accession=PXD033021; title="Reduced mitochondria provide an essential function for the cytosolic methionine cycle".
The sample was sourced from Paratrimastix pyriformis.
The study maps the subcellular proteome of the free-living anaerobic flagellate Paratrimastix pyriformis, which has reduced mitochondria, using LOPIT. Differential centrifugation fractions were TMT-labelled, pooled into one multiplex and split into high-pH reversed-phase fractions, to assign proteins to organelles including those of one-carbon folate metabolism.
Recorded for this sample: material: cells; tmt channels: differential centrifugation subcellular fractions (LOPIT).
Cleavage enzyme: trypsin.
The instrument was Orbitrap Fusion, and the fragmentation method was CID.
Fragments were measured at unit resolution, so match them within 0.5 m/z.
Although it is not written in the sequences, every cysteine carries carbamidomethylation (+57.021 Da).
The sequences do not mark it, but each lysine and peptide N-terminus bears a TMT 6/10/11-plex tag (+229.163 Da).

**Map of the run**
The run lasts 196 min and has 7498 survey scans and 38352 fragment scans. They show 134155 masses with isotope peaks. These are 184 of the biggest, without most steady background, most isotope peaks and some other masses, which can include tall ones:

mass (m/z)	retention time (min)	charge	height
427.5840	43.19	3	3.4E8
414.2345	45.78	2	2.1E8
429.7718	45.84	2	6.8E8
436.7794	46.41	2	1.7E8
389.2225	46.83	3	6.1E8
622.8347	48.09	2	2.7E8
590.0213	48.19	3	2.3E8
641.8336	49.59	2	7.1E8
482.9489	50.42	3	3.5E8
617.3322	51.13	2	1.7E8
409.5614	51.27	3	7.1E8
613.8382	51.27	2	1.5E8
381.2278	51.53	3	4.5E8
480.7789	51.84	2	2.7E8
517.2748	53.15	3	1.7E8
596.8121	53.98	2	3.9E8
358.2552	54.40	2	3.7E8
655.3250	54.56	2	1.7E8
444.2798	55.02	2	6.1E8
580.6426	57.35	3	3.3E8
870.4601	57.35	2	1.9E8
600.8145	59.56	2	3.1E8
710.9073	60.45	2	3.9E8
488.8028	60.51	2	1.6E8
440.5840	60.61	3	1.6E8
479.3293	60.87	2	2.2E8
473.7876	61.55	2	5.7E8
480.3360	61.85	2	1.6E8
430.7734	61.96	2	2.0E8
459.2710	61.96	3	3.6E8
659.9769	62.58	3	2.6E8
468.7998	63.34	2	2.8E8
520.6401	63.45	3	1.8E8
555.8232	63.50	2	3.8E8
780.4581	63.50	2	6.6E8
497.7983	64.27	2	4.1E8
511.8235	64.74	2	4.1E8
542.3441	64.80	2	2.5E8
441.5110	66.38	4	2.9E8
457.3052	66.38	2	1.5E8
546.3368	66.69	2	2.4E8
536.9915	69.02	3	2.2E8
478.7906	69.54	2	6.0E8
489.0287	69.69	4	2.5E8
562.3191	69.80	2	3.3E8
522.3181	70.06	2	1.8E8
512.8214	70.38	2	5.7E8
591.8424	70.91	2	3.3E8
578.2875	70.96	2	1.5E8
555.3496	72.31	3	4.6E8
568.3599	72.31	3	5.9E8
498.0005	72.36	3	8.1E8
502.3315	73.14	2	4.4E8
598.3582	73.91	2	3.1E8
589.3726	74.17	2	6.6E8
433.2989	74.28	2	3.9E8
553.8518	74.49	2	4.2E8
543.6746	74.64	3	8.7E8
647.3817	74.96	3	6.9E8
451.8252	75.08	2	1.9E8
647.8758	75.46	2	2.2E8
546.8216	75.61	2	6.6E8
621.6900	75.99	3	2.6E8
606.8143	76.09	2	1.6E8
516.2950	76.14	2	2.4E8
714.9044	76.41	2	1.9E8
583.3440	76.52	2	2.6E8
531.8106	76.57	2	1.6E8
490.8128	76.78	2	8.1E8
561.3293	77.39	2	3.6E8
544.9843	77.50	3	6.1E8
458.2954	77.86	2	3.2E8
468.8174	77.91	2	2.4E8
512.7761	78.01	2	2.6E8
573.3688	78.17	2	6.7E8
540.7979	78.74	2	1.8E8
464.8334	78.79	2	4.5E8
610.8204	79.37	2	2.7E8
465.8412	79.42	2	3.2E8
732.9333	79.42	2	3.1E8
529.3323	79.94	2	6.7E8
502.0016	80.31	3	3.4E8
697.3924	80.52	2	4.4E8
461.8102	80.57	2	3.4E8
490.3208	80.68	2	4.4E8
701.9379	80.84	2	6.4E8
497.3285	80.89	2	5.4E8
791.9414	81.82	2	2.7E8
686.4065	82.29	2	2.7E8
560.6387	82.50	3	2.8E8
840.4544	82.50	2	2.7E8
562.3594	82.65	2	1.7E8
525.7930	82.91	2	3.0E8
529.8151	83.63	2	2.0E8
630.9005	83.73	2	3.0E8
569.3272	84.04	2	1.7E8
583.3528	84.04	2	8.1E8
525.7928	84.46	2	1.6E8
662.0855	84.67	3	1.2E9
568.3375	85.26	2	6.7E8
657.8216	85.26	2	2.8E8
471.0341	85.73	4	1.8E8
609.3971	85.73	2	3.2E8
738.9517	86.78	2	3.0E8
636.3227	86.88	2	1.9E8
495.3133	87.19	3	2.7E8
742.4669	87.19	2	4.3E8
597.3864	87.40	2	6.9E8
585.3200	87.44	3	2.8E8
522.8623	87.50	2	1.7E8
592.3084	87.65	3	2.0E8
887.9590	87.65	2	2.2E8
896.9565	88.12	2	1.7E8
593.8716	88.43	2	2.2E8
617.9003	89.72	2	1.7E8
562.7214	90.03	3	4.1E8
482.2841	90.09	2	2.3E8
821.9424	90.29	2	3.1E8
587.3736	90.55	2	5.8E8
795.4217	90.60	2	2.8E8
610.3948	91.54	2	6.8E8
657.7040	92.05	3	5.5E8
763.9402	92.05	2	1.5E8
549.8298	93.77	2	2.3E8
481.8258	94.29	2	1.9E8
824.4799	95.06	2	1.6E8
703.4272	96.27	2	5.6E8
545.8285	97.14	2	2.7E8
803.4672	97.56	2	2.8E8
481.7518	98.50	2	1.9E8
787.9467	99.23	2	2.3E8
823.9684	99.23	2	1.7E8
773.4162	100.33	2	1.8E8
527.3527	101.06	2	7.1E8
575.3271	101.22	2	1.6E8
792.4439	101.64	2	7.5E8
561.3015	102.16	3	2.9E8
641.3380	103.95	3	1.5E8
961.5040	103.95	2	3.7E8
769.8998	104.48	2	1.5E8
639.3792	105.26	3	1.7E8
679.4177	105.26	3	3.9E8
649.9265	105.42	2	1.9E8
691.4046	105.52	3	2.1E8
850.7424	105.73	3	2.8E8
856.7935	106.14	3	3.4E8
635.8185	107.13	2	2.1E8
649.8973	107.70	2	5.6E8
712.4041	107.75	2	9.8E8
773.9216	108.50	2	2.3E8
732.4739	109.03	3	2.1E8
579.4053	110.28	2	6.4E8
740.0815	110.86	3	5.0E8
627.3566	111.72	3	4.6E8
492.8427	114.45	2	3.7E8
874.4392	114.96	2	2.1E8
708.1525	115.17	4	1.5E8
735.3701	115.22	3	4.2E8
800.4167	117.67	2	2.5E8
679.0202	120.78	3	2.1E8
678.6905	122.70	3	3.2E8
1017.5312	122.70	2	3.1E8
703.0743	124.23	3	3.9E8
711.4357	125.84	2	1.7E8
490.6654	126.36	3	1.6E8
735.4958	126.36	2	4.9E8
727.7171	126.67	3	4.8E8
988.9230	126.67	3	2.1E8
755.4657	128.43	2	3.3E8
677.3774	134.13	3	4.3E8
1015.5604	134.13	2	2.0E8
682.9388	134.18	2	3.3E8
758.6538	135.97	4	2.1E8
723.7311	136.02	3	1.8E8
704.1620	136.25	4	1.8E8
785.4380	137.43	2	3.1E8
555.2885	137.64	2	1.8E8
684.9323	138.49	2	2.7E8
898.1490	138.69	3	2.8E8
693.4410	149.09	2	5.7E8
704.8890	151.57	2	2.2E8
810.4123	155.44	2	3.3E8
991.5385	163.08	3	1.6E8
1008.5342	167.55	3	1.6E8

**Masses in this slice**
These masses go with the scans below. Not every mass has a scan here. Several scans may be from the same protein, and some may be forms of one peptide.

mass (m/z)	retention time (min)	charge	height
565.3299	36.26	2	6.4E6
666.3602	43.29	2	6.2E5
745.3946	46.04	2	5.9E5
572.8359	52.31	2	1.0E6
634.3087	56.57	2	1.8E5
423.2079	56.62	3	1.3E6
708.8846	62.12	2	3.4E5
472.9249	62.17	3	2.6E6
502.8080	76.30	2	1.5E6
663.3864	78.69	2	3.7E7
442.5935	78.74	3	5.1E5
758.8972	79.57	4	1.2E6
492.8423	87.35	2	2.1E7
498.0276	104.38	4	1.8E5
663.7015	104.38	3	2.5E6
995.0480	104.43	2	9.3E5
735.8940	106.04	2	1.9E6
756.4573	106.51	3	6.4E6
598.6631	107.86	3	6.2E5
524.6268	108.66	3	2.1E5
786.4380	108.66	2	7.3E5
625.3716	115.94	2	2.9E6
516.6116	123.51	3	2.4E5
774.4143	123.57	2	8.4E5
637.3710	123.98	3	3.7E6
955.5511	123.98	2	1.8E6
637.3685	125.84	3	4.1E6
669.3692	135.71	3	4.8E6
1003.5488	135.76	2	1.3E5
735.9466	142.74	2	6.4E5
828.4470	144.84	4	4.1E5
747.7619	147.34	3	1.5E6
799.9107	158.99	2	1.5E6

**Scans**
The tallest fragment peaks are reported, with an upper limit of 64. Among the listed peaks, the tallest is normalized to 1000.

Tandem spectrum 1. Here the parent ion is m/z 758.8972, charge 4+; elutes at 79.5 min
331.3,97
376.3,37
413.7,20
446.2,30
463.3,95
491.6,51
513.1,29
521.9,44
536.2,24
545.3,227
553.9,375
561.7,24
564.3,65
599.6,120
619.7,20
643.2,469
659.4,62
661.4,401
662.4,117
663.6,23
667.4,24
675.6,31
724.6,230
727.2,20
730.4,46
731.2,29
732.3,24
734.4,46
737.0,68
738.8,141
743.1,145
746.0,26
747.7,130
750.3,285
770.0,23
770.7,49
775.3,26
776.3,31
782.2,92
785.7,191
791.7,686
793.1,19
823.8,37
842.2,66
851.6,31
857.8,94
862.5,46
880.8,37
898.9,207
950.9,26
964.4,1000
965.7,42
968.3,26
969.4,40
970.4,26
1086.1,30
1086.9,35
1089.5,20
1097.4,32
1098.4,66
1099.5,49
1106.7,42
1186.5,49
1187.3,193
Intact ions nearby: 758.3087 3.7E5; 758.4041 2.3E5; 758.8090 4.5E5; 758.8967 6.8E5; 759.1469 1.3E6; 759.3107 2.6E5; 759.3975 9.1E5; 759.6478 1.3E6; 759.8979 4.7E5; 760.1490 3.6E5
Putative IDs: {"EVCAHCEKPLIMPM[Oxidation]SNPTSK": "high, 98%"}
Protein: Malic enzyme (PAPYR_8487, A0ABQ8UD51)
Marked peaks:
376.3	y1
463.3	y2
564.3	y3
661.4	y4
775.3	y5
862.5	y6
1106.7	y8
553.9	y8 2+
782.2	y16 3+
898.9	b11 2+
599.6	b11 3+
964.4	b12 2+
643.2	b12 3+
1086.1	b14 2+
724.6	b14 3+
1186.5	b16 2+
791.7	b16 3+
857.8	b18 3+
1089.5	y8-NH3
1097.4	b7-H2O
331.3	y4 2+ or a1
785.7	b9 2+ or b16-H2O 3+
662.4	y4 M+1

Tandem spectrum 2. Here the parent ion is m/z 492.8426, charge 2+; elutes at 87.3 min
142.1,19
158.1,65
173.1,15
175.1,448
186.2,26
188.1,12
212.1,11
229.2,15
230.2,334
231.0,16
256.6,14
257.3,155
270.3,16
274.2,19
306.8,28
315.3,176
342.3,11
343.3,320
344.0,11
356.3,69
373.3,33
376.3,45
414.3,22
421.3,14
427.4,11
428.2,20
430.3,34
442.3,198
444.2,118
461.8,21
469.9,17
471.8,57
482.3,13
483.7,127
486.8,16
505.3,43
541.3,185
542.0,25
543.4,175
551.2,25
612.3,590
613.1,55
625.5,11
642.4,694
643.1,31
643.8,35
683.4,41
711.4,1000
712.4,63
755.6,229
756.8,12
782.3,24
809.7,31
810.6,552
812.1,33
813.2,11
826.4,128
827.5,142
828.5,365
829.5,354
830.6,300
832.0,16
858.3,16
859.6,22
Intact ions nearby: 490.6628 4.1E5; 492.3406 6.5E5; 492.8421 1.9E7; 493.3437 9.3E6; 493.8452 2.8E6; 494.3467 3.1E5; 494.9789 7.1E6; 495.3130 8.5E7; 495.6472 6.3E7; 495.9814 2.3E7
Putative IDs: {"IVVAVVR": "high, 99%"}
Protein: Malic enzyme (PAPYR_8487, A0ABQ8UD51)
Marked peaks:
175.1	y1
373.3	y3
444.2	y4
543.4	y5
642.4	y6
343.3	b1
442.3	b2
541.3	b3
612.3	b4
711.4	b5
810.6	b6
158.1	y1-NH3
257.3	y2-NH3
315.3	a1
414.3	a2
683.4	a5
483.7	precursor-H2O 2+
712.4	b5 M+1

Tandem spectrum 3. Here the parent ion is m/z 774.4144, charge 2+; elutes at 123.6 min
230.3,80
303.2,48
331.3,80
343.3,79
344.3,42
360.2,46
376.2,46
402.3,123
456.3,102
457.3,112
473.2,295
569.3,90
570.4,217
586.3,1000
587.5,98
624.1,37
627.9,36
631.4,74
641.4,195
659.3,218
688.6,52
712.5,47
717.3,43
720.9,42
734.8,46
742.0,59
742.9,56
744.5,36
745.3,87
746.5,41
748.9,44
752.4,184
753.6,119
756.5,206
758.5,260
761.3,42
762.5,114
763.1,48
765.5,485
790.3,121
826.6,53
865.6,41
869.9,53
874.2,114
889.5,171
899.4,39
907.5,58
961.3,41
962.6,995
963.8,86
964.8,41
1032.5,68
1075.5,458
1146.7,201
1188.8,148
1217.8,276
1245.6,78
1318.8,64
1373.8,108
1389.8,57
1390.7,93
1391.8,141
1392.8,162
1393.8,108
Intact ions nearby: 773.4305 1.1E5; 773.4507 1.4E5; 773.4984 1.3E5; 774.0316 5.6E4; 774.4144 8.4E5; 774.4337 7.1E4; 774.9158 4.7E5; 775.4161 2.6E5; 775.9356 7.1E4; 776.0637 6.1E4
Putative IDs: {"TAAWMGDLLGQR": "high, 99%"}
Protein: O-ureido-D-serine cyclo-ligase (PAPYR_1461, A0ABQ8URQ4)
Marked peaks:
360.2	y3
586.3	y5
758.5	y7
889.5	y8
1075.5	y9
1146.7	y10
1217.8	y11
331.3	b1
402.3	b2
659.3	b4
790.3	b5
962.6	b7
1188.8	b9
1245.6	b10
1373.8	b11
343.3	y3-NH3
569.3	y5-NH3
641.4	b4-H2O
631.4	a4
762.5	a5
456.3	y4-NH3 or b3-NH3
473.2	y4 or b3
765.5	precursor-H2O 2+
587.5	y5 M+1

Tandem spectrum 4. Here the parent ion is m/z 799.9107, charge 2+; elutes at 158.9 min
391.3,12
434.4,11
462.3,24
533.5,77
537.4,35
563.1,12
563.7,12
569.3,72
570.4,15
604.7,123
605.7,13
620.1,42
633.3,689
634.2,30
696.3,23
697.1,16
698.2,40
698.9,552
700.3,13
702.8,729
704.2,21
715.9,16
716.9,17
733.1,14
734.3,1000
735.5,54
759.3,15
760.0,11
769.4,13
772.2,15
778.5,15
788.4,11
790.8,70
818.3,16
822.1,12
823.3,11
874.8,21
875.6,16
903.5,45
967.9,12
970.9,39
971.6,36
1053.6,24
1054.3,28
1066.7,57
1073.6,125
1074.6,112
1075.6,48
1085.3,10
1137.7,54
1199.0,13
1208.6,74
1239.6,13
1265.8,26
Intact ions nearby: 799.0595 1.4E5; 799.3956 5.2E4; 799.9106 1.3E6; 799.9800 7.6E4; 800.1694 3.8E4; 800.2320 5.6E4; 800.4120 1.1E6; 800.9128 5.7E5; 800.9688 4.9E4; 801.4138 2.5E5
Putative IDs: {"VTDNMLYAAGMAL": "fairly high, 90%"}
Protein: Malic enzyme (PAPYR_8487, A0ABQ8UD51)
Marked peaks:
462.3	y5
533.5	y6
696.3	y7
903.5	b6
1066.7	b7
1137.7	b8
1208.6	b9
1265.8	b10

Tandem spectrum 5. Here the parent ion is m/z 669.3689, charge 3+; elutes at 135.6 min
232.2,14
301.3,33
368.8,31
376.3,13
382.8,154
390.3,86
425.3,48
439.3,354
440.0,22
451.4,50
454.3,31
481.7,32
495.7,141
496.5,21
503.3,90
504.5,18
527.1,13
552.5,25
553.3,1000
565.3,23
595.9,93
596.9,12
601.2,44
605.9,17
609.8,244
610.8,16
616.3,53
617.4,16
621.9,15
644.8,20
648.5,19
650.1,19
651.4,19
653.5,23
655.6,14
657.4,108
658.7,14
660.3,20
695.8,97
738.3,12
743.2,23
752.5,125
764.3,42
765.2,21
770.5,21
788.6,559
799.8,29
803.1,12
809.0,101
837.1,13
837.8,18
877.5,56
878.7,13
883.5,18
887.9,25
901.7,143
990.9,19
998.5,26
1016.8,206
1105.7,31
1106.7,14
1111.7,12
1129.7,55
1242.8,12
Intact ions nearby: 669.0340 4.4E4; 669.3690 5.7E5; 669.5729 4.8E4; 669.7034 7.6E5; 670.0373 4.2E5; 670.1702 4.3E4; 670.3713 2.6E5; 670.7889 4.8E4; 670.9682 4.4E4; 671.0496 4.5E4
Putative IDs: {"SHFYLLDIN[Deamidated]GLLGTGR": "fairly high, 90%"}
Protein: Malic enzyme (PAPYR_8487, A0ABQ8UD51)
Marked peaks:
390.3	y4
503.3	y5
616.3	y6
788.6	y8
901.7	y9
451.4	y9 2+
1016.8	y10
1129.7	y11
565.3	y11 2+
1242.8	y12
454.3	b2
301.3	b3 2+
764.3	b4
382.8	b4 2+
877.5	b5
439.3	b5 2+
495.7	b6 2+
1105.7	b7
553.3	b7 2+
609.8	b8 2+
695.8	b10 2+
752.5	b11 2+
809.0	b12 2+
770.5	y8-H2O
504.5	y5 M+1
617.4	y6 M+1
765.2	b4 M+1
1106.7	b7 M+1

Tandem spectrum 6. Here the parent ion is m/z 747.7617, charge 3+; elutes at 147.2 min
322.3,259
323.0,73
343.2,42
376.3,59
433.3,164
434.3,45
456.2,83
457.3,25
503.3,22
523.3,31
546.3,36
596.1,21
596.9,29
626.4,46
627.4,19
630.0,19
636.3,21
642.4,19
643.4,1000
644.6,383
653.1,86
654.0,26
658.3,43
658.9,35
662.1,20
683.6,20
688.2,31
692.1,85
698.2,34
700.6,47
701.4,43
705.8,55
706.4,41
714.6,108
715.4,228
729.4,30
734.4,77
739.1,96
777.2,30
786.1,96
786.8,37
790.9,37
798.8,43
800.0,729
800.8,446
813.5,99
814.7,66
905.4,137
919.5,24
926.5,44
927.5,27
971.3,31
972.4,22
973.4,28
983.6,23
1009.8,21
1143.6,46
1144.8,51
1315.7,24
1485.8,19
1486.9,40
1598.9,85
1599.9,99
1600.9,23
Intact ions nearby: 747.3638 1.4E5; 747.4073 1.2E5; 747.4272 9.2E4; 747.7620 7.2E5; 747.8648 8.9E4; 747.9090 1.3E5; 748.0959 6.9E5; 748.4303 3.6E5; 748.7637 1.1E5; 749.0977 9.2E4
Putative IDs: {"ILGLGDQGCN[Deamidated]GIGIPIGK": "low, 60%", "ILGLGDQ[Deamidated]GCNGIGIPIGK": "very low, 15%"}
Same sequence; the site is what is uncertain.
Protein: Malic enzyme (PAPYR_8487, A0ABQ8UD51), if the peptide is right
Marked peaks for the first candidate:
376.3	y1
433.3	y2
546.3	y3
643.4	y4
322.3	y4 2+
813.5	y6
343.2	b1
456.2	b2
683.6	b5
1143.6	b9
714.6	b12 2+
1485.8	b13
1598.9	b14
800.0	b14 2+
905.4	b16 2+
705.8	b12-H2O 2+
734.4	b13-H2O 2+
790.9	b14-H2O 2+
434.3	y2 M+1
457.3	b2 M+1
644.6	y4 M+1
1599.9	b14 M+1

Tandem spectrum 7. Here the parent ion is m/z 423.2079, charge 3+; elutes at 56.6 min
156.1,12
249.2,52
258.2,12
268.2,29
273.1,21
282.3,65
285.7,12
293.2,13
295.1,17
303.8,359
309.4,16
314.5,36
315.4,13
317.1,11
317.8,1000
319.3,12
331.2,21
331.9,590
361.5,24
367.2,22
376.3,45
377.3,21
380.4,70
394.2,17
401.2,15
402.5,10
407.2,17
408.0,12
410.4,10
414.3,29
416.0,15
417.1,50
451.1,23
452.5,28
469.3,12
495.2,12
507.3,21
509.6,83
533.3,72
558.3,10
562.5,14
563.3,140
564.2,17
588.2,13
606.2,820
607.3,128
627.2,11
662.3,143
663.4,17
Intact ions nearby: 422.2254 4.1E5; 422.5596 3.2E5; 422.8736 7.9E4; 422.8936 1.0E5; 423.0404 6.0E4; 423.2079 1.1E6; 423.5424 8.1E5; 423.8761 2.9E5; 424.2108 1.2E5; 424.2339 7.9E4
Putative IDs: {"M[Oxidation]WVPDTHH": "high, 99%"}
Protein: Malic enzyme (PAPYR_8487, A0ABQ8UD51)
Marked peaks:
606.2	y5
303.8	y5 2+
563.3	b2
662.3	b3
331.9	b3 2+
380.4	b4 2+
564.2	b2 M+1
607.3	y5 M+1
663.4	b3 M+1

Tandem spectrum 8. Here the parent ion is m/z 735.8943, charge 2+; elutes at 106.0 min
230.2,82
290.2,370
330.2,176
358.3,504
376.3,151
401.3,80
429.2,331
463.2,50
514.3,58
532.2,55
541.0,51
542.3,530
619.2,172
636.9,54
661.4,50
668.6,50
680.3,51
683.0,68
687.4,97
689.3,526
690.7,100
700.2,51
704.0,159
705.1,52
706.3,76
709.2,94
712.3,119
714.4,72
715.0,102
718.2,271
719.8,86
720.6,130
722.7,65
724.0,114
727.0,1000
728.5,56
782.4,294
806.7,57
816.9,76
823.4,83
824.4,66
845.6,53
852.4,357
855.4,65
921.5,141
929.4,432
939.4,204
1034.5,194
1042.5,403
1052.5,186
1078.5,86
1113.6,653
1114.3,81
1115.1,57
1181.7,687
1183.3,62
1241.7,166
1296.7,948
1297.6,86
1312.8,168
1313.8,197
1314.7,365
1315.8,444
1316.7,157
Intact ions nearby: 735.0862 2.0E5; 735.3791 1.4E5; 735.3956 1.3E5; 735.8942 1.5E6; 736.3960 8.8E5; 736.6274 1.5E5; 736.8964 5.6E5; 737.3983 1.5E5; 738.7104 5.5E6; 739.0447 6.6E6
Putative IDs: {"QALFYSLEDR": "high, 99%"}
Protein: Malic enzyme (PAPYR_8487, A0ABQ8UD51)
Marked peaks:
290.2	y2
532.2	y4
619.2	y5
782.4	y6
929.4	y7
1042.5	y8
1113.6	y9
358.3	b1
429.2	b2
542.3	b3
689.3	b4
852.4	b5
939.4	b6
1052.5	b7
1181.7	b8
1296.7	b9
921.5	b6-H2O
1034.5	b7-H2O
330.2	a1
401.3	a2
661.4	a4
727.0	precursor-H2O 2+
1297.6	b9 M+1

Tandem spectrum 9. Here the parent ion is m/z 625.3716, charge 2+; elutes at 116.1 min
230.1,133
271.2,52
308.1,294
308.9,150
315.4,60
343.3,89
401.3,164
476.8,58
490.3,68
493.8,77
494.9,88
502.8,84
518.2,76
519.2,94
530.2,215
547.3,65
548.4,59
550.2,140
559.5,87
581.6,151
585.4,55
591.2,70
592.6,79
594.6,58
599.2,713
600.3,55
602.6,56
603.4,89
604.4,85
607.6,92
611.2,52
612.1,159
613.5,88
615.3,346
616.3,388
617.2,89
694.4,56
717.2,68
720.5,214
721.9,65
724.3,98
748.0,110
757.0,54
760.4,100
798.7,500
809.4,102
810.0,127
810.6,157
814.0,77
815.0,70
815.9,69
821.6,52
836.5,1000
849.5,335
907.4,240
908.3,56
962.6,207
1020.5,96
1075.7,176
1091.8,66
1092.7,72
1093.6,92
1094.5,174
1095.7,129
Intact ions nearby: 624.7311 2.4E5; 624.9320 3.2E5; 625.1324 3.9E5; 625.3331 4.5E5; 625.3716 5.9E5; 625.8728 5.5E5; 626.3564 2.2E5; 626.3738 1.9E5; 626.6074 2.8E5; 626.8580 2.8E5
Putative IDs: {"LFTEEILR": "high, 99%"}
Protein: Malic enzyme (PAPYR_8487, A0ABQ8UD51)
Marked peaks:
401.3	y3
530.2	y4
760.4	y6
907.4	y7
343.3	b1
490.3	b2
720.5	b4
849.5	b5
962.6	b6
1075.7	b7
271.2	y2-NH3
315.4	a1
821.6	a5
616.3	precursor-H2O 2+
908.3	y7 M+1

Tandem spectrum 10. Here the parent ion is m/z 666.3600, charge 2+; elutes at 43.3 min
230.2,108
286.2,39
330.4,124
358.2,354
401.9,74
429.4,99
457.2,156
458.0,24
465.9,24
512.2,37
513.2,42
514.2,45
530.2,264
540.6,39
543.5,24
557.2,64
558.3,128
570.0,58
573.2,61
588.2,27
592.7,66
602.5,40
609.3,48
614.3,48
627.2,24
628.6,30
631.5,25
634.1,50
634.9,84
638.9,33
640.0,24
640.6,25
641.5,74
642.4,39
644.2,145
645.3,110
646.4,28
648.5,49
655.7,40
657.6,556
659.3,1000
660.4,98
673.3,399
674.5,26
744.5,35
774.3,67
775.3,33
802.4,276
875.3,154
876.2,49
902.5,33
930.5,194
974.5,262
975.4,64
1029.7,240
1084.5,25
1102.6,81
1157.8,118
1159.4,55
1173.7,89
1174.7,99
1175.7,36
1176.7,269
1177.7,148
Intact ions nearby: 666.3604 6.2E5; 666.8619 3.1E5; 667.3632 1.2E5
Putative IDs: {"QVTDEQVQR": "high, 99%"}
Protein: Malic enzyme (PAPYR_8487, A0ABQ8UD51)
Marked peaks:
530.2	y4
659.3	y5
875.3	y7
974.5	y8
358.2	b1
457.2	b2
558.3	b3
673.3	b4
802.4	b5
930.5	b6
1029.7	b7
1157.8	b8
286.2	y2-NH3
512.2	y4-H2O
513.2	y4-NH3
641.5	y5-H2O
429.4	a2
902.5	a6
330.4	a1 or y5 2+
657.6	precursor-H2O 2+
458.0	b2 M+1
660.4	y5 M+1
876.2	y7 M+1
975.4	y8 M+1

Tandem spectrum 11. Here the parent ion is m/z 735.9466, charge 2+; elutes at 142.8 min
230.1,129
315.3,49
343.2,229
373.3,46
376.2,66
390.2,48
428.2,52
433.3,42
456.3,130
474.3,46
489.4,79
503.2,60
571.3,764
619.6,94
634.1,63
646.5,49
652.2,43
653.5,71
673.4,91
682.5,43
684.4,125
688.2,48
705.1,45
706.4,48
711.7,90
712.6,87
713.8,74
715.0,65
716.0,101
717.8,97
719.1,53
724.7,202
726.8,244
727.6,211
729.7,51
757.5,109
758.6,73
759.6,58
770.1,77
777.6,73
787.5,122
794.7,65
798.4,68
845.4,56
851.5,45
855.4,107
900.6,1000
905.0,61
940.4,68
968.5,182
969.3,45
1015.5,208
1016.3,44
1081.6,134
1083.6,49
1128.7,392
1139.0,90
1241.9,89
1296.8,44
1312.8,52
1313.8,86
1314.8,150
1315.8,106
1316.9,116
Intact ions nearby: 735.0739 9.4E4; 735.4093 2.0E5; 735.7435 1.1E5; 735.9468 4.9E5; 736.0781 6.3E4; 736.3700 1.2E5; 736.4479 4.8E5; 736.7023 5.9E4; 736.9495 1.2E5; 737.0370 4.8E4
Putative IDs: {"LLDINGLLGTGR": "high, 99%"}
Protein: Malic enzyme (PAPYR_8487, A0ABQ8UD51)
Marked peaks:
390.2	y4
503.2	y5
673.4	y7
787.5	y8
900.6	y9
1015.5	y10
1128.7	y11
343.2	b1
456.3	b2
571.3	b3
684.4	b4
798.4	b5
855.4	b6
968.5	b7
1081.6	b8
1296.8	b11
315.3	a1
726.8	precursor-H2O 2+

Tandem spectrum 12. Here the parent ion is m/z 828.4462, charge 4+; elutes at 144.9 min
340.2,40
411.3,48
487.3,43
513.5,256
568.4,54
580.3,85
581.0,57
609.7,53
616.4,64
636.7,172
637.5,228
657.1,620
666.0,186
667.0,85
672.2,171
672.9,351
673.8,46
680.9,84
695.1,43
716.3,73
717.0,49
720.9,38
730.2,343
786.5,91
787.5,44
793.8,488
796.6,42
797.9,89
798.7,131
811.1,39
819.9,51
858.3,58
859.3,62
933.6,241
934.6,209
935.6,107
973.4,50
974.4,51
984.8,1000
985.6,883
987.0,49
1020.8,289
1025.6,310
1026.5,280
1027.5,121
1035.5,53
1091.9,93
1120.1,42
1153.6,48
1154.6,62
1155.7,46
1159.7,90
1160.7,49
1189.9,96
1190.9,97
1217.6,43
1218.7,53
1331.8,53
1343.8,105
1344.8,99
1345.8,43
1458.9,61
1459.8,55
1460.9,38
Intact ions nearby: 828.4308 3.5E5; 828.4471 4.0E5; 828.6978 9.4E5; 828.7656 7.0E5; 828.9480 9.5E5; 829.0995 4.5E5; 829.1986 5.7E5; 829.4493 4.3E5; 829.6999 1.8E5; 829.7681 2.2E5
Putative IDs: {"LVTENFPEIAPYIYTPHVGQYCLK": "fairly high, 90%"}
Protein: Malic enzyme (PAPYR_8487, A0ABQ8UD51)
Marked peaks:
666.0	y9 2+
797.9	y11 2+
984.8	y14 2+
657.1	y14 3+
1189.9	y18 2+
786.5	b5
933.6	b6
1159.7	b8
580.3	b8 2+
1343.8	b10
672.9	b10 2+
1331.8	b21 2+
793.8	y18 3+ or b12-H2O 2+
787.5	b5 M+1
1160.7	b8 M+1
1344.8	b10 M+1

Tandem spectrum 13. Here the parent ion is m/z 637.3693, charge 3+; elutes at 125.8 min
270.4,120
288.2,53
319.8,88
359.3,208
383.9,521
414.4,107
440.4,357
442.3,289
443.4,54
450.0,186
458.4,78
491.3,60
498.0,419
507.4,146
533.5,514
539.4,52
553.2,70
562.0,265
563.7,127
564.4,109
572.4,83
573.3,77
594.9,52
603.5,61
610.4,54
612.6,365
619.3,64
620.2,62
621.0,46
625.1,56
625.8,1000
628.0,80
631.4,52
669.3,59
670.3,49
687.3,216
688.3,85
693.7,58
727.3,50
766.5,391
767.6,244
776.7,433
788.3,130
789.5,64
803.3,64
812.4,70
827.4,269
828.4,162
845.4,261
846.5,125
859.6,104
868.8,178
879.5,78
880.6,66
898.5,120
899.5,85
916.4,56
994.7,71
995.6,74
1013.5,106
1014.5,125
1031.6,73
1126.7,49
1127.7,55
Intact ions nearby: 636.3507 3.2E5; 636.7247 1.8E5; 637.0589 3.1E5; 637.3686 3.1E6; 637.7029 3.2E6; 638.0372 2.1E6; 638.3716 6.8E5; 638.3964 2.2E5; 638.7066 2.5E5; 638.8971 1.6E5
Putative IDs: {"VLPVQIDAGTNN[Deamidated]VALR": "medium, 70%", "VLPVQIDAGTN[Deamidated]NVALR": "very low, 25%"}
Same sequence; the site is what is uncertain.
Protein: Malic enzyme (PAPYR_8487, A0ABQ8UD51)
Marked peaks for the first candidate:
288.2	y2
359.3	y3
687.3	y6
788.3	y7
845.4	y8
916.4	y9
1031.6	y10
442.3	b2
539.4	b3
319.8	b4 2+
766.5	b5
383.9	b5 2+
879.5	b6
440.4	b6 2+
994.7	b7
498.0	b7 2+
533.5	b8 2+
562.0	b9 2+
612.6	b10 2+
776.7	b13 2+
868.8	b15 2+
827.4	y8-H2O
898.5	y9-H2O
450.0	y9-H2O 2+
1013.5	y10-H2O
1014.5	y10-NH3
507.4	y10-H2O 2+
563.7	y11-H2O 2+
603.5	b10-H2O 2+
859.6	b15-H2O 2+
414.4	a2 or y8-H2O 2+
443.4	b2 M+1
688.3	y6 M+1
767.6	b5 M+1
789.5	y7 M+1
828.4	y8-H2O M+1
846.5	y8 M+1
899.5	y9-H2O M+1

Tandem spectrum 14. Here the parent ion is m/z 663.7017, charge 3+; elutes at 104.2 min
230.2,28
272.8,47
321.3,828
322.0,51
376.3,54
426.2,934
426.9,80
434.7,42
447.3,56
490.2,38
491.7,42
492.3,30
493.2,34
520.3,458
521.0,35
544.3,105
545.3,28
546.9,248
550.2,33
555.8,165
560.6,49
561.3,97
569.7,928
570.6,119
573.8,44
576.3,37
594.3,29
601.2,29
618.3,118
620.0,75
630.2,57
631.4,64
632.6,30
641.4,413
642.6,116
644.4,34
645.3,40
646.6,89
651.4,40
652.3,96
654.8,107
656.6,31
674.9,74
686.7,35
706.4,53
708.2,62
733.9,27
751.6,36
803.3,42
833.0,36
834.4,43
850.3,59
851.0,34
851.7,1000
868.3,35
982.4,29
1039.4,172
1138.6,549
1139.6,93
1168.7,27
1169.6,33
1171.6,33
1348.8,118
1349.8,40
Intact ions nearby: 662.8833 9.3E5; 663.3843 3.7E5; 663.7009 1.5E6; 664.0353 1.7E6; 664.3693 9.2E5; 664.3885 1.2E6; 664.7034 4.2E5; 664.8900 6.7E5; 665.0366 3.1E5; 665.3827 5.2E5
Putative IDs: {"YTDCVNGVPLPPAK": "high, 99%"}
Protein: Tyrosine-protein kinase ephrin type A/B receptor-like domain-containing protein (PAPYR_9909, A0ABQ8UAX9)
Marked peaks:
376.3	y1
447.3	y2
544.3	y3
272.8	y3 2+
641.4	y4
321.3	y4 2+
851.7	y6
426.2	y6 2+
868.3	b5
982.4	b6
1039.4	b7
520.3	b7 2+
1138.6	b8
569.7	b8 2+
618.3	b9 2+
1348.8	b10
674.9	b10 2+
545.3	y3 M+1
642.6	y4 M+1
1139.6	b8 M+1
1349.8	b10 M+1

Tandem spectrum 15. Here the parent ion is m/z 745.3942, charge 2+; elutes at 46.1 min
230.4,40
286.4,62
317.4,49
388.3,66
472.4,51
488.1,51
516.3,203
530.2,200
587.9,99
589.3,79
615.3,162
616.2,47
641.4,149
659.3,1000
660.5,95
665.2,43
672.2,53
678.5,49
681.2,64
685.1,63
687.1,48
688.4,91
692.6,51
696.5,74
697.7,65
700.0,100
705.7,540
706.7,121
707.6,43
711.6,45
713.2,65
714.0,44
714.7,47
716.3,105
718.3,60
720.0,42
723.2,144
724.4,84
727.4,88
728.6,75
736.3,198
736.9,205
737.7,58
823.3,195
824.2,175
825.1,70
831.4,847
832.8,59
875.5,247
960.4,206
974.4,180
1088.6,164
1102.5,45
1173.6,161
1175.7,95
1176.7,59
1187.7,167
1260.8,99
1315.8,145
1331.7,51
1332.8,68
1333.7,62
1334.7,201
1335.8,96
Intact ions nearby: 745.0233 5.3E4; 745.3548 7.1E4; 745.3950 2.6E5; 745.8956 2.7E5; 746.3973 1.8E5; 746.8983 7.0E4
Relative to scan 10, the neutral mass is about 158.07 Da heavier. The peaks in common include that scan's y4, y5, y7 and y8. Moved by the same mass: scan 10's b1 to 516.3 (b3 here), b2 to 615.3 (b4 here), b3 to 716.3 (b5 here), b4 to 831.4 (b6 here), b5 to 960.4 (b7 here).
Putative IDs: {"SAQVTDEQVQR": "high, 99%"}
Protein: Malic enzyme (PAPYR_8487, A0ABQ8UD51)
Marked peaks:
530.2	y4
659.3	y5
875.5	y7
974.4	y8
1102.5	y9
1173.6	y10
388.3	b2
516.3	b3
615.3	b4
716.3	b5
831.4	b6
960.4	b7
1088.6	b8
641.4	y5-H2O
688.4	a5
736.3	precursor-H2O 2+
616.2	b4 M+1
660.5	y5 M+1

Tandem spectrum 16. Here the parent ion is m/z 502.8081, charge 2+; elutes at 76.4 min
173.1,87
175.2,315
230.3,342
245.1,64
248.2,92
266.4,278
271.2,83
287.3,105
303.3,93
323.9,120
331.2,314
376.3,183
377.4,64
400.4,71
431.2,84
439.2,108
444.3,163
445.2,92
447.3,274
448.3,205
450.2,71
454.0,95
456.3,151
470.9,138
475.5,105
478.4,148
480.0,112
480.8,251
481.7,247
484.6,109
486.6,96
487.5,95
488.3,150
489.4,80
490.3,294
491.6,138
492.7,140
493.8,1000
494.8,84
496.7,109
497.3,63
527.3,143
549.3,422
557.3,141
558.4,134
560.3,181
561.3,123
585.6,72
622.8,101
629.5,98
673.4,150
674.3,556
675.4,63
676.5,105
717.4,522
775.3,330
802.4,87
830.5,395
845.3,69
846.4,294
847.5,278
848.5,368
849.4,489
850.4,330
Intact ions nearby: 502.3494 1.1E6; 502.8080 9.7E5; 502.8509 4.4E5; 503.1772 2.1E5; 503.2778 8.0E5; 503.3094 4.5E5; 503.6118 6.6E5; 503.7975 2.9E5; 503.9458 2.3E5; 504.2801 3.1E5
Putative IDs: {"TFAPALR": "medium, 75%"}
Protein: Tubulin-tyrosine ligase (PAPYR_4157, A0ABQ8UKM7), if the peptide is right
Marked peaks:
175.2	y1
456.3	y4
527.3	y5
674.3	y6
331.2	b1
478.4	b2
549.3	b3
717.4	b5
830.5	b6
271.2	y2-NH3
303.3	a1
450.2	a2
493.8	precursor-H2O 2+
675.4	y6 M+1

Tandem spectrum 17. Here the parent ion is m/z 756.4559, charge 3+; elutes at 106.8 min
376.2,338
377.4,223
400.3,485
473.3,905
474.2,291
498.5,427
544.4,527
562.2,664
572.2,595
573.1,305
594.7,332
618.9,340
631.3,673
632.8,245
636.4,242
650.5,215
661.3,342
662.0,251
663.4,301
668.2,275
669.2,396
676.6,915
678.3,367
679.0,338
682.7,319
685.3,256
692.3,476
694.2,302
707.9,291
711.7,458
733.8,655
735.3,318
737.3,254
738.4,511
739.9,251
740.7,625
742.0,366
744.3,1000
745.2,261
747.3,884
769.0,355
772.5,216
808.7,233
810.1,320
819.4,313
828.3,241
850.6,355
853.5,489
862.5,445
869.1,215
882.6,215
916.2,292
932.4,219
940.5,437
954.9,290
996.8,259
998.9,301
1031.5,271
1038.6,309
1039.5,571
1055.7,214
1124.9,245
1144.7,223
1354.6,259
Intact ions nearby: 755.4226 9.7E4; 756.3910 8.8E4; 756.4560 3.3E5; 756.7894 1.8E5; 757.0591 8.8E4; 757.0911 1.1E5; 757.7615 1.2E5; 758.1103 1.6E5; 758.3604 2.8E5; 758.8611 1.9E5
Putative IDs: {"KVLPVQIDAGTN[Deamidated]NVALR": "fairly high, 85%", "KVLPVQIDAGTNN[Deamidated]VALR": "very low, 10%"}
Same sequence; the site is what is uncertain.
Protein: Malic enzyme (PAPYR_8487, A0ABQ8UD51)
Marked peaks for the first candidate:
572.2	y5
1031.5	y10
1144.7	y11
735.3	y14 2+
400.3	b3 2+
498.5	b5 2+
618.9	b7 2+
676.6	b8 2+
740.7	b10 2+
954.9	b14 2+
1354.6	y13-NH3

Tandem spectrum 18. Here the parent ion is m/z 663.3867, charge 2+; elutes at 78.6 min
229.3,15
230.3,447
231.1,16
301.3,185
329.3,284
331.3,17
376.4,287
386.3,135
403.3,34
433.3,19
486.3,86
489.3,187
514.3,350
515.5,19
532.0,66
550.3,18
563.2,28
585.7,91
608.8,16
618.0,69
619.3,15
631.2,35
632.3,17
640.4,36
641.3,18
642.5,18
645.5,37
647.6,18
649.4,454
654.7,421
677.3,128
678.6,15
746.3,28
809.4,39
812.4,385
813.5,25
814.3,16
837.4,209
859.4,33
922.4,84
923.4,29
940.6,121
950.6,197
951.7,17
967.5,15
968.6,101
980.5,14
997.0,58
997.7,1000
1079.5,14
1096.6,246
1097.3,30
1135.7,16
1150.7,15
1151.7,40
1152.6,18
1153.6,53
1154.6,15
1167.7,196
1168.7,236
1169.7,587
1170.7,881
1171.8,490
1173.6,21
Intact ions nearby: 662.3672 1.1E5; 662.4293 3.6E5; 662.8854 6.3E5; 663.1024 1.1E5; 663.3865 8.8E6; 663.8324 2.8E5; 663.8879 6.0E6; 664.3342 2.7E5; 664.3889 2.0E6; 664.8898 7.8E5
Putative IDs: {"VGQYCLK": "high, 99%"}
Protein: Malic enzyme (PAPYR_8487, A0ABQ8UD51)
Marked peaks:
376.4	y1
489.3	y2
649.4	y3
812.4	y4
940.6	y5
997.7	y6
329.3	b1
386.3	b2
514.3	b3
677.3	b4
837.4	b5
950.6	b6
301.3	a1
486.3	a3
809.4	a5
922.4	a6 or y5-H2O
654.7	precursor-H2O 2+
813.5	y4 M+1
951.7	b6 M+1

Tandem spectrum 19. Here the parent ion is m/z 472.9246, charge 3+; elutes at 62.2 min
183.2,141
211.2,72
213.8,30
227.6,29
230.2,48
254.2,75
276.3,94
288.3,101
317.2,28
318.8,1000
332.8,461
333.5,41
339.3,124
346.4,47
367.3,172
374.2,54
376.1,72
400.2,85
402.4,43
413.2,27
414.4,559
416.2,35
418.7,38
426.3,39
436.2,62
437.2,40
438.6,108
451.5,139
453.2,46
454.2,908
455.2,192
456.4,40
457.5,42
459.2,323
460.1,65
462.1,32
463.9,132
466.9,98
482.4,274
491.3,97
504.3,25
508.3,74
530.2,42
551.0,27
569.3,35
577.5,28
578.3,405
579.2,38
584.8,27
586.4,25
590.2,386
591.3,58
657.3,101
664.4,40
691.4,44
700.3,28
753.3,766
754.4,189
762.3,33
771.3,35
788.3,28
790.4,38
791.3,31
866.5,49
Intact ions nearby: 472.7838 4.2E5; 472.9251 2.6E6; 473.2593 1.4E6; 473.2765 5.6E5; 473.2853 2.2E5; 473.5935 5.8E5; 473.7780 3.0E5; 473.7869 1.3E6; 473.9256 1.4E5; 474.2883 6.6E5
Putative IDs: {"SHPLYMGLNR": "high, 99%"}
Protein: Malic enzyme (PAPYR_8487, A0ABQ8UD51)
Marked peaks:
459.2	y4
590.2	y5
753.3	y6
866.5	y7
482.4	y8 2+
317.2	b1
454.2	b2
276.3	b3 2+
664.4	b4
332.8	b4 2+
414.4	b5 2+
508.3	b7 2+
436.2	b2-H2O
426.3	a2
466.9	precursor-H2O 3+
455.2	b2 M+1
460.1	y4 M+1
591.3	y5 M+1
754.4	y6 M+1

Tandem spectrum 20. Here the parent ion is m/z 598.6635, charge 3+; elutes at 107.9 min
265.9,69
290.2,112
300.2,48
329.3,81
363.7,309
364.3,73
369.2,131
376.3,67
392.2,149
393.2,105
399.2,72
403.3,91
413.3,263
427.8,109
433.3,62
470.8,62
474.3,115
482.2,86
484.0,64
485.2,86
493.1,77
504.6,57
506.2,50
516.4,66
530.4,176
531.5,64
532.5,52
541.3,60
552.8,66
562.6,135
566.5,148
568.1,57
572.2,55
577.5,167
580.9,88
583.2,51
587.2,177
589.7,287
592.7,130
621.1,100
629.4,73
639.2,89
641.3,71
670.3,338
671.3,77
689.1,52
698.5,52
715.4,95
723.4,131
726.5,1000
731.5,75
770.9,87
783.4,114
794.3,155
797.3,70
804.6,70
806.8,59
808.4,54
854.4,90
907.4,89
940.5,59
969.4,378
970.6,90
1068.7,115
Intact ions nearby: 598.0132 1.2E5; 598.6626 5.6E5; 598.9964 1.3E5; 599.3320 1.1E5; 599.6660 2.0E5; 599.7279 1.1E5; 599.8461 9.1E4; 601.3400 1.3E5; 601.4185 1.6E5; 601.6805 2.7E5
Putative IDs: {"VPEDIADVPVHFAR": "high, 99%"}
Protein: Tubulin-tyrosine ligase (PAPYR_4157, A0ABQ8UKM7)
Marked peaks:
530.4	y4
629.4	y5
726.5	y6
363.7	y6 2+
413.3	y7 2+
940.5	y8
470.8	y8 2+
329.3	b1
670.3	b4
783.4	b5
854.4	b6
969.4	b7
485.2	b7 2+
1068.7	b8
592.7	precursor-H2O 3+
531.5	y4 M+1
671.3	b4 M+1
970.6	b7 M+1

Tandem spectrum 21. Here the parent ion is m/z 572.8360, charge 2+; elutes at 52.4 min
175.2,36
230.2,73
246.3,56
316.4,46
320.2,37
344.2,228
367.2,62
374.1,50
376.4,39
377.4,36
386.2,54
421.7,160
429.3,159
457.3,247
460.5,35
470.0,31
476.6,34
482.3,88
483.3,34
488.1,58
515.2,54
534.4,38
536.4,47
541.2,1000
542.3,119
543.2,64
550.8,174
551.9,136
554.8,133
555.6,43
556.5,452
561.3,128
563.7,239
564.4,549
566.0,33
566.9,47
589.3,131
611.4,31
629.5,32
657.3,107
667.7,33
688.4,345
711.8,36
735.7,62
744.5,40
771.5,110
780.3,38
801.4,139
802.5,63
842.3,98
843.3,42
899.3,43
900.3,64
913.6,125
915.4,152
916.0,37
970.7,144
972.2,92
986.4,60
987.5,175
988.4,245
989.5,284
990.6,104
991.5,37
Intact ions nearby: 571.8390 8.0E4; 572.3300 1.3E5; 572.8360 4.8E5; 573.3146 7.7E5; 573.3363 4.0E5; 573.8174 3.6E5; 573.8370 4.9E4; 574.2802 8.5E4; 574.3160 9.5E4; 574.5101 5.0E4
Putative IDs: {"NIVTNAAGR": "high, 99%"}
Protein: Tubulin-tyrosine ligase (PAPYR_4157, A0ABQ8UKM7)
Marked peaks:
175.2	y1
589.3	y6
688.4	y7
801.4	y8
344.2	b1
457.3	b2
556.5	b3
657.3	b4
771.5	b5
913.6	b7
970.7	b8
429.3	a2
563.7	precursor-H2O 2+
802.5	y8 M+1

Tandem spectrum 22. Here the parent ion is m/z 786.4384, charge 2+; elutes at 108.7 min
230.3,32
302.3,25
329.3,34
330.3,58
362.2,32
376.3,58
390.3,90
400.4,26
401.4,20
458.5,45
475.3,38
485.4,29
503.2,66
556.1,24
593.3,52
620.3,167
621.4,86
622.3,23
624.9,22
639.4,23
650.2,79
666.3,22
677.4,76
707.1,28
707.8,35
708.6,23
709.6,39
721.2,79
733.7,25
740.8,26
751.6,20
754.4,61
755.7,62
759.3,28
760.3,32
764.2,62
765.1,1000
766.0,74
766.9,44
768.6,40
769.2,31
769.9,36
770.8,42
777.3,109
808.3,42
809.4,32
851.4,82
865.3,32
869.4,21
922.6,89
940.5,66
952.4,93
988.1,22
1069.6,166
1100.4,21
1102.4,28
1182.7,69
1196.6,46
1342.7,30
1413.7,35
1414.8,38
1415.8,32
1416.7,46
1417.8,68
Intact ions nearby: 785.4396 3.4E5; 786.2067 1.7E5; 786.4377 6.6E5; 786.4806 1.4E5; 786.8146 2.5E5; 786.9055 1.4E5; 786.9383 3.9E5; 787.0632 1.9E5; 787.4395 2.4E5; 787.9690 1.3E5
Putative IDs: {"CIFASGSPFK": "high, 99%"}
Protein: Malic enzyme (PAPYR_8487, A0ABQ8UD51)
Marked peaks:
376.3	y1
620.3	y3
851.4	y6
922.6	y7
1069.6	y8
1182.7	y9
390.3	b1
503.2	b2
650.2	b3
808.3	b5
865.3	b6
952.4	b7
1196.6	b9
362.2	a1
475.3	a2
777.3	precursor-H2O 2+
621.4	y3 M+1

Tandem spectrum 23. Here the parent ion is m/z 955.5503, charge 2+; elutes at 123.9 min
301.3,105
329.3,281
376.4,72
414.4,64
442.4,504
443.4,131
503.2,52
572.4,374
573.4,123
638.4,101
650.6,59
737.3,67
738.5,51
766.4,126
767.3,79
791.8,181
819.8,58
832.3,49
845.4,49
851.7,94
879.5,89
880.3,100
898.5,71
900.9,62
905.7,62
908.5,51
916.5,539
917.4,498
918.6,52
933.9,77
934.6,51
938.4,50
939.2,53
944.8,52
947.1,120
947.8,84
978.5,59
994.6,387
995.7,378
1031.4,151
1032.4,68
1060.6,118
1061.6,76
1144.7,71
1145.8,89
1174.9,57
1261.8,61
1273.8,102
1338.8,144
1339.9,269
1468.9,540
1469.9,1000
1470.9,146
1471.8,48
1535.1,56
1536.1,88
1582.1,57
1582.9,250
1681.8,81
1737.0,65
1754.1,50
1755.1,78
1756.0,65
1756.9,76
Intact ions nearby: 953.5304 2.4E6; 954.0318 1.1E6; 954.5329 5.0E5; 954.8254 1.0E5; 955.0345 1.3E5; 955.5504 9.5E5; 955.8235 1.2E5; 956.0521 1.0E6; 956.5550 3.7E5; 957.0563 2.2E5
Compared with scan 17, the neutral mass is about 357.26 Da lighter. Shared peaks include that scan's y5, y10 and y11.
Putative IDs: {"VLPVQIDAGTN[Deamidated]NVALR": "high, 98%"}
Protein: Malic enzyme (PAPYR_8487, A0ABQ8UD51)
Marked peaks:
572.4	y5
845.4	y8
916.5	y9
1031.4	y10
1144.7	y11
1468.9	y14
1582.1	y15
791.8	y15 2+
329.3	b1
442.4	b2
638.4	b4
766.4	b5
879.5	b6
994.6	b7
1338.8	b11
898.5	y9-H2O
301.3	a1
414.4	a2
851.7	a6
443.4	b2 M+1
573.4	y5 M+1
767.3	b5 M+1
1032.4	y10 M+1

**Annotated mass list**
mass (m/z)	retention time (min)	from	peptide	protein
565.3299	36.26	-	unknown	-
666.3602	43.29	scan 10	QVTDEQVQR	Malic enzyme (A0ABQ8UD51)
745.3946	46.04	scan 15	SAQVTDEQVQR	Malic enzyme (A0ABQ8UD51)
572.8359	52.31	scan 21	NIVTNAAGR	Tubulin-tyrosine ligase (A0ABQ8UKM7)
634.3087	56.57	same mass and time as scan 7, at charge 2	M[Oxidation]WVPDTHH	Malic enzyme (A0ABQ8UD51)
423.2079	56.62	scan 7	M[Oxidation]WVPDTHH	Malic enzyme (A0ABQ8UD51)
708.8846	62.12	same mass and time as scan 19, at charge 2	SHPLYMGLNR	Malic enzyme (A0ABQ8UD51)
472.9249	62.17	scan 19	SHPLYMGLNR	Malic enzyme (A0ABQ8UD51)
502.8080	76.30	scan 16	TFAPALR (uncertain)	Tubulin-tyrosine ligase (A0ABQ8UKM7), if the peptide is right
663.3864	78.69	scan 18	VGQYCLK	Malic enzyme (A0ABQ8UD51)
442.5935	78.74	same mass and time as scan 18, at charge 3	VGQYCLK	Malic enzyme (A0ABQ8UD51)
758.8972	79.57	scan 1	EVCAHCEKPLIMPM[Oxidation]SNPTSK	Malic enzyme (A0ABQ8UD51)
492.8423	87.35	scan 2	IVVAVVR	Malic enzyme (A0ABQ8UD51)
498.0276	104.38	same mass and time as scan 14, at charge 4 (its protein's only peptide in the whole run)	YTDCVNGVPLPPAK	Tyrosine-protein kinase ephrin type A/B receptor-like domain-containing protein (A0ABQ8UAX9) (rests on one peptide)
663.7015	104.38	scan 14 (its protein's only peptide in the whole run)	YTDCVNGVPLPPAK	Tyrosine-protein kinase ephrin type A/B receptor-like domain-containing protein (A0ABQ8UAX9) (rests on one peptide)
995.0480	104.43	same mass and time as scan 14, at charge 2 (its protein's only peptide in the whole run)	YTDCVNGVPLPPAK	Tyrosine-protein kinase ephrin type A/B receptor-like domain-containing protein (A0ABQ8UAX9) (rests on one peptide)
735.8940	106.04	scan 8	QALFYSLEDR	Malic enzyme (A0ABQ8UD51)
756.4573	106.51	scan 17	KVLPVQIDAGTN[Deamidated]NVALR (site uncertain)	Malic enzyme (A0ABQ8UD51)
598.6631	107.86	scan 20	VPEDIADVPVHFAR	Tubulin-tyrosine ligase (A0ABQ8UKM7)
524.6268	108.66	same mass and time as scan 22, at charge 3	CIFASGSPFK	Malic enzyme (A0ABQ8UD51)
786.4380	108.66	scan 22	CIFASGSPFK	Malic enzyme (A0ABQ8UD51)
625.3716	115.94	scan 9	LFTEEILR	Malic enzyme (A0ABQ8UD51)
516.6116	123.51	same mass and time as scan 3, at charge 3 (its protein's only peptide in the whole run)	TAAWMGDLLGQR	O-ureido-D-serine cyclo-ligase (A0ABQ8URQ4) (rests on one peptide)
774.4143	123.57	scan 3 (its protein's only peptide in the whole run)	TAAWMGDLLGQR	O-ureido-D-serine cyclo-ligase (A0ABQ8URQ4) (rests on one peptide)
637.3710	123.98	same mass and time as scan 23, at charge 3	VLPVQIDAGTN[Deamidated]NVALR	Malic enzyme (A0ABQ8UD51)
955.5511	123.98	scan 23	VLPVQIDAGTN[Deamidated]NVALR	Malic enzyme (A0ABQ8UD51)
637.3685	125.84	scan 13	VLPVQIDAGTNN[Deamidated]VALR (site uncertain)	Malic enzyme (A0ABQ8UD51)
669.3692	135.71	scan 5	SHFYLLDIN[Deamidated]GLLGTGR	Malic enzyme (A0ABQ8UD51)
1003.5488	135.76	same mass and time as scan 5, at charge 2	SHFYLLDIN[Deamidated]GLLGTGR	Malic enzyme (A0ABQ8UD51)
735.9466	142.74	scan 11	LLDINGLLGTGR	Malic enzyme (A0ABQ8UD51)
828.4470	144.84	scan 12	LVTENFPEIAPYIYTPHVGQYCLK	Malic enzyme (A0ABQ8UD51)
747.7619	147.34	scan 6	ILGLGDQGCN[Deamidated]GIGIPIGK (uncertain)	Malic enzyme (A0ABQ8UD51), if the peptide is right
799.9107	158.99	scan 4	VTDNMLYAAGMAL	Malic enzyme (A0ABQ8UD51)

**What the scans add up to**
- Scans 1, 2, 4, 5, 7, 8, 9, 10, 11, 12, 13, 15, 17, 18, 19, 22 and 23: 16 peptides of Malic enzyme (PAPYR_8487, A0ABQ8UD51). These scans cover residues 21-44, 53-62, 119-145, 262-277, 319-346, 362-371, 406-429, 446-452 and 480-487 of its 487 residues. Scan 6 may belong here too.
- Scans 20 and 21: 2 peptides of Tubulin-tyrosine ligase (PAPYR_4157, A0ABQ8UKM7). These scans cover residues 539-552 and 1897-1905 of its 1956 residues. Scan 16 may belong here too.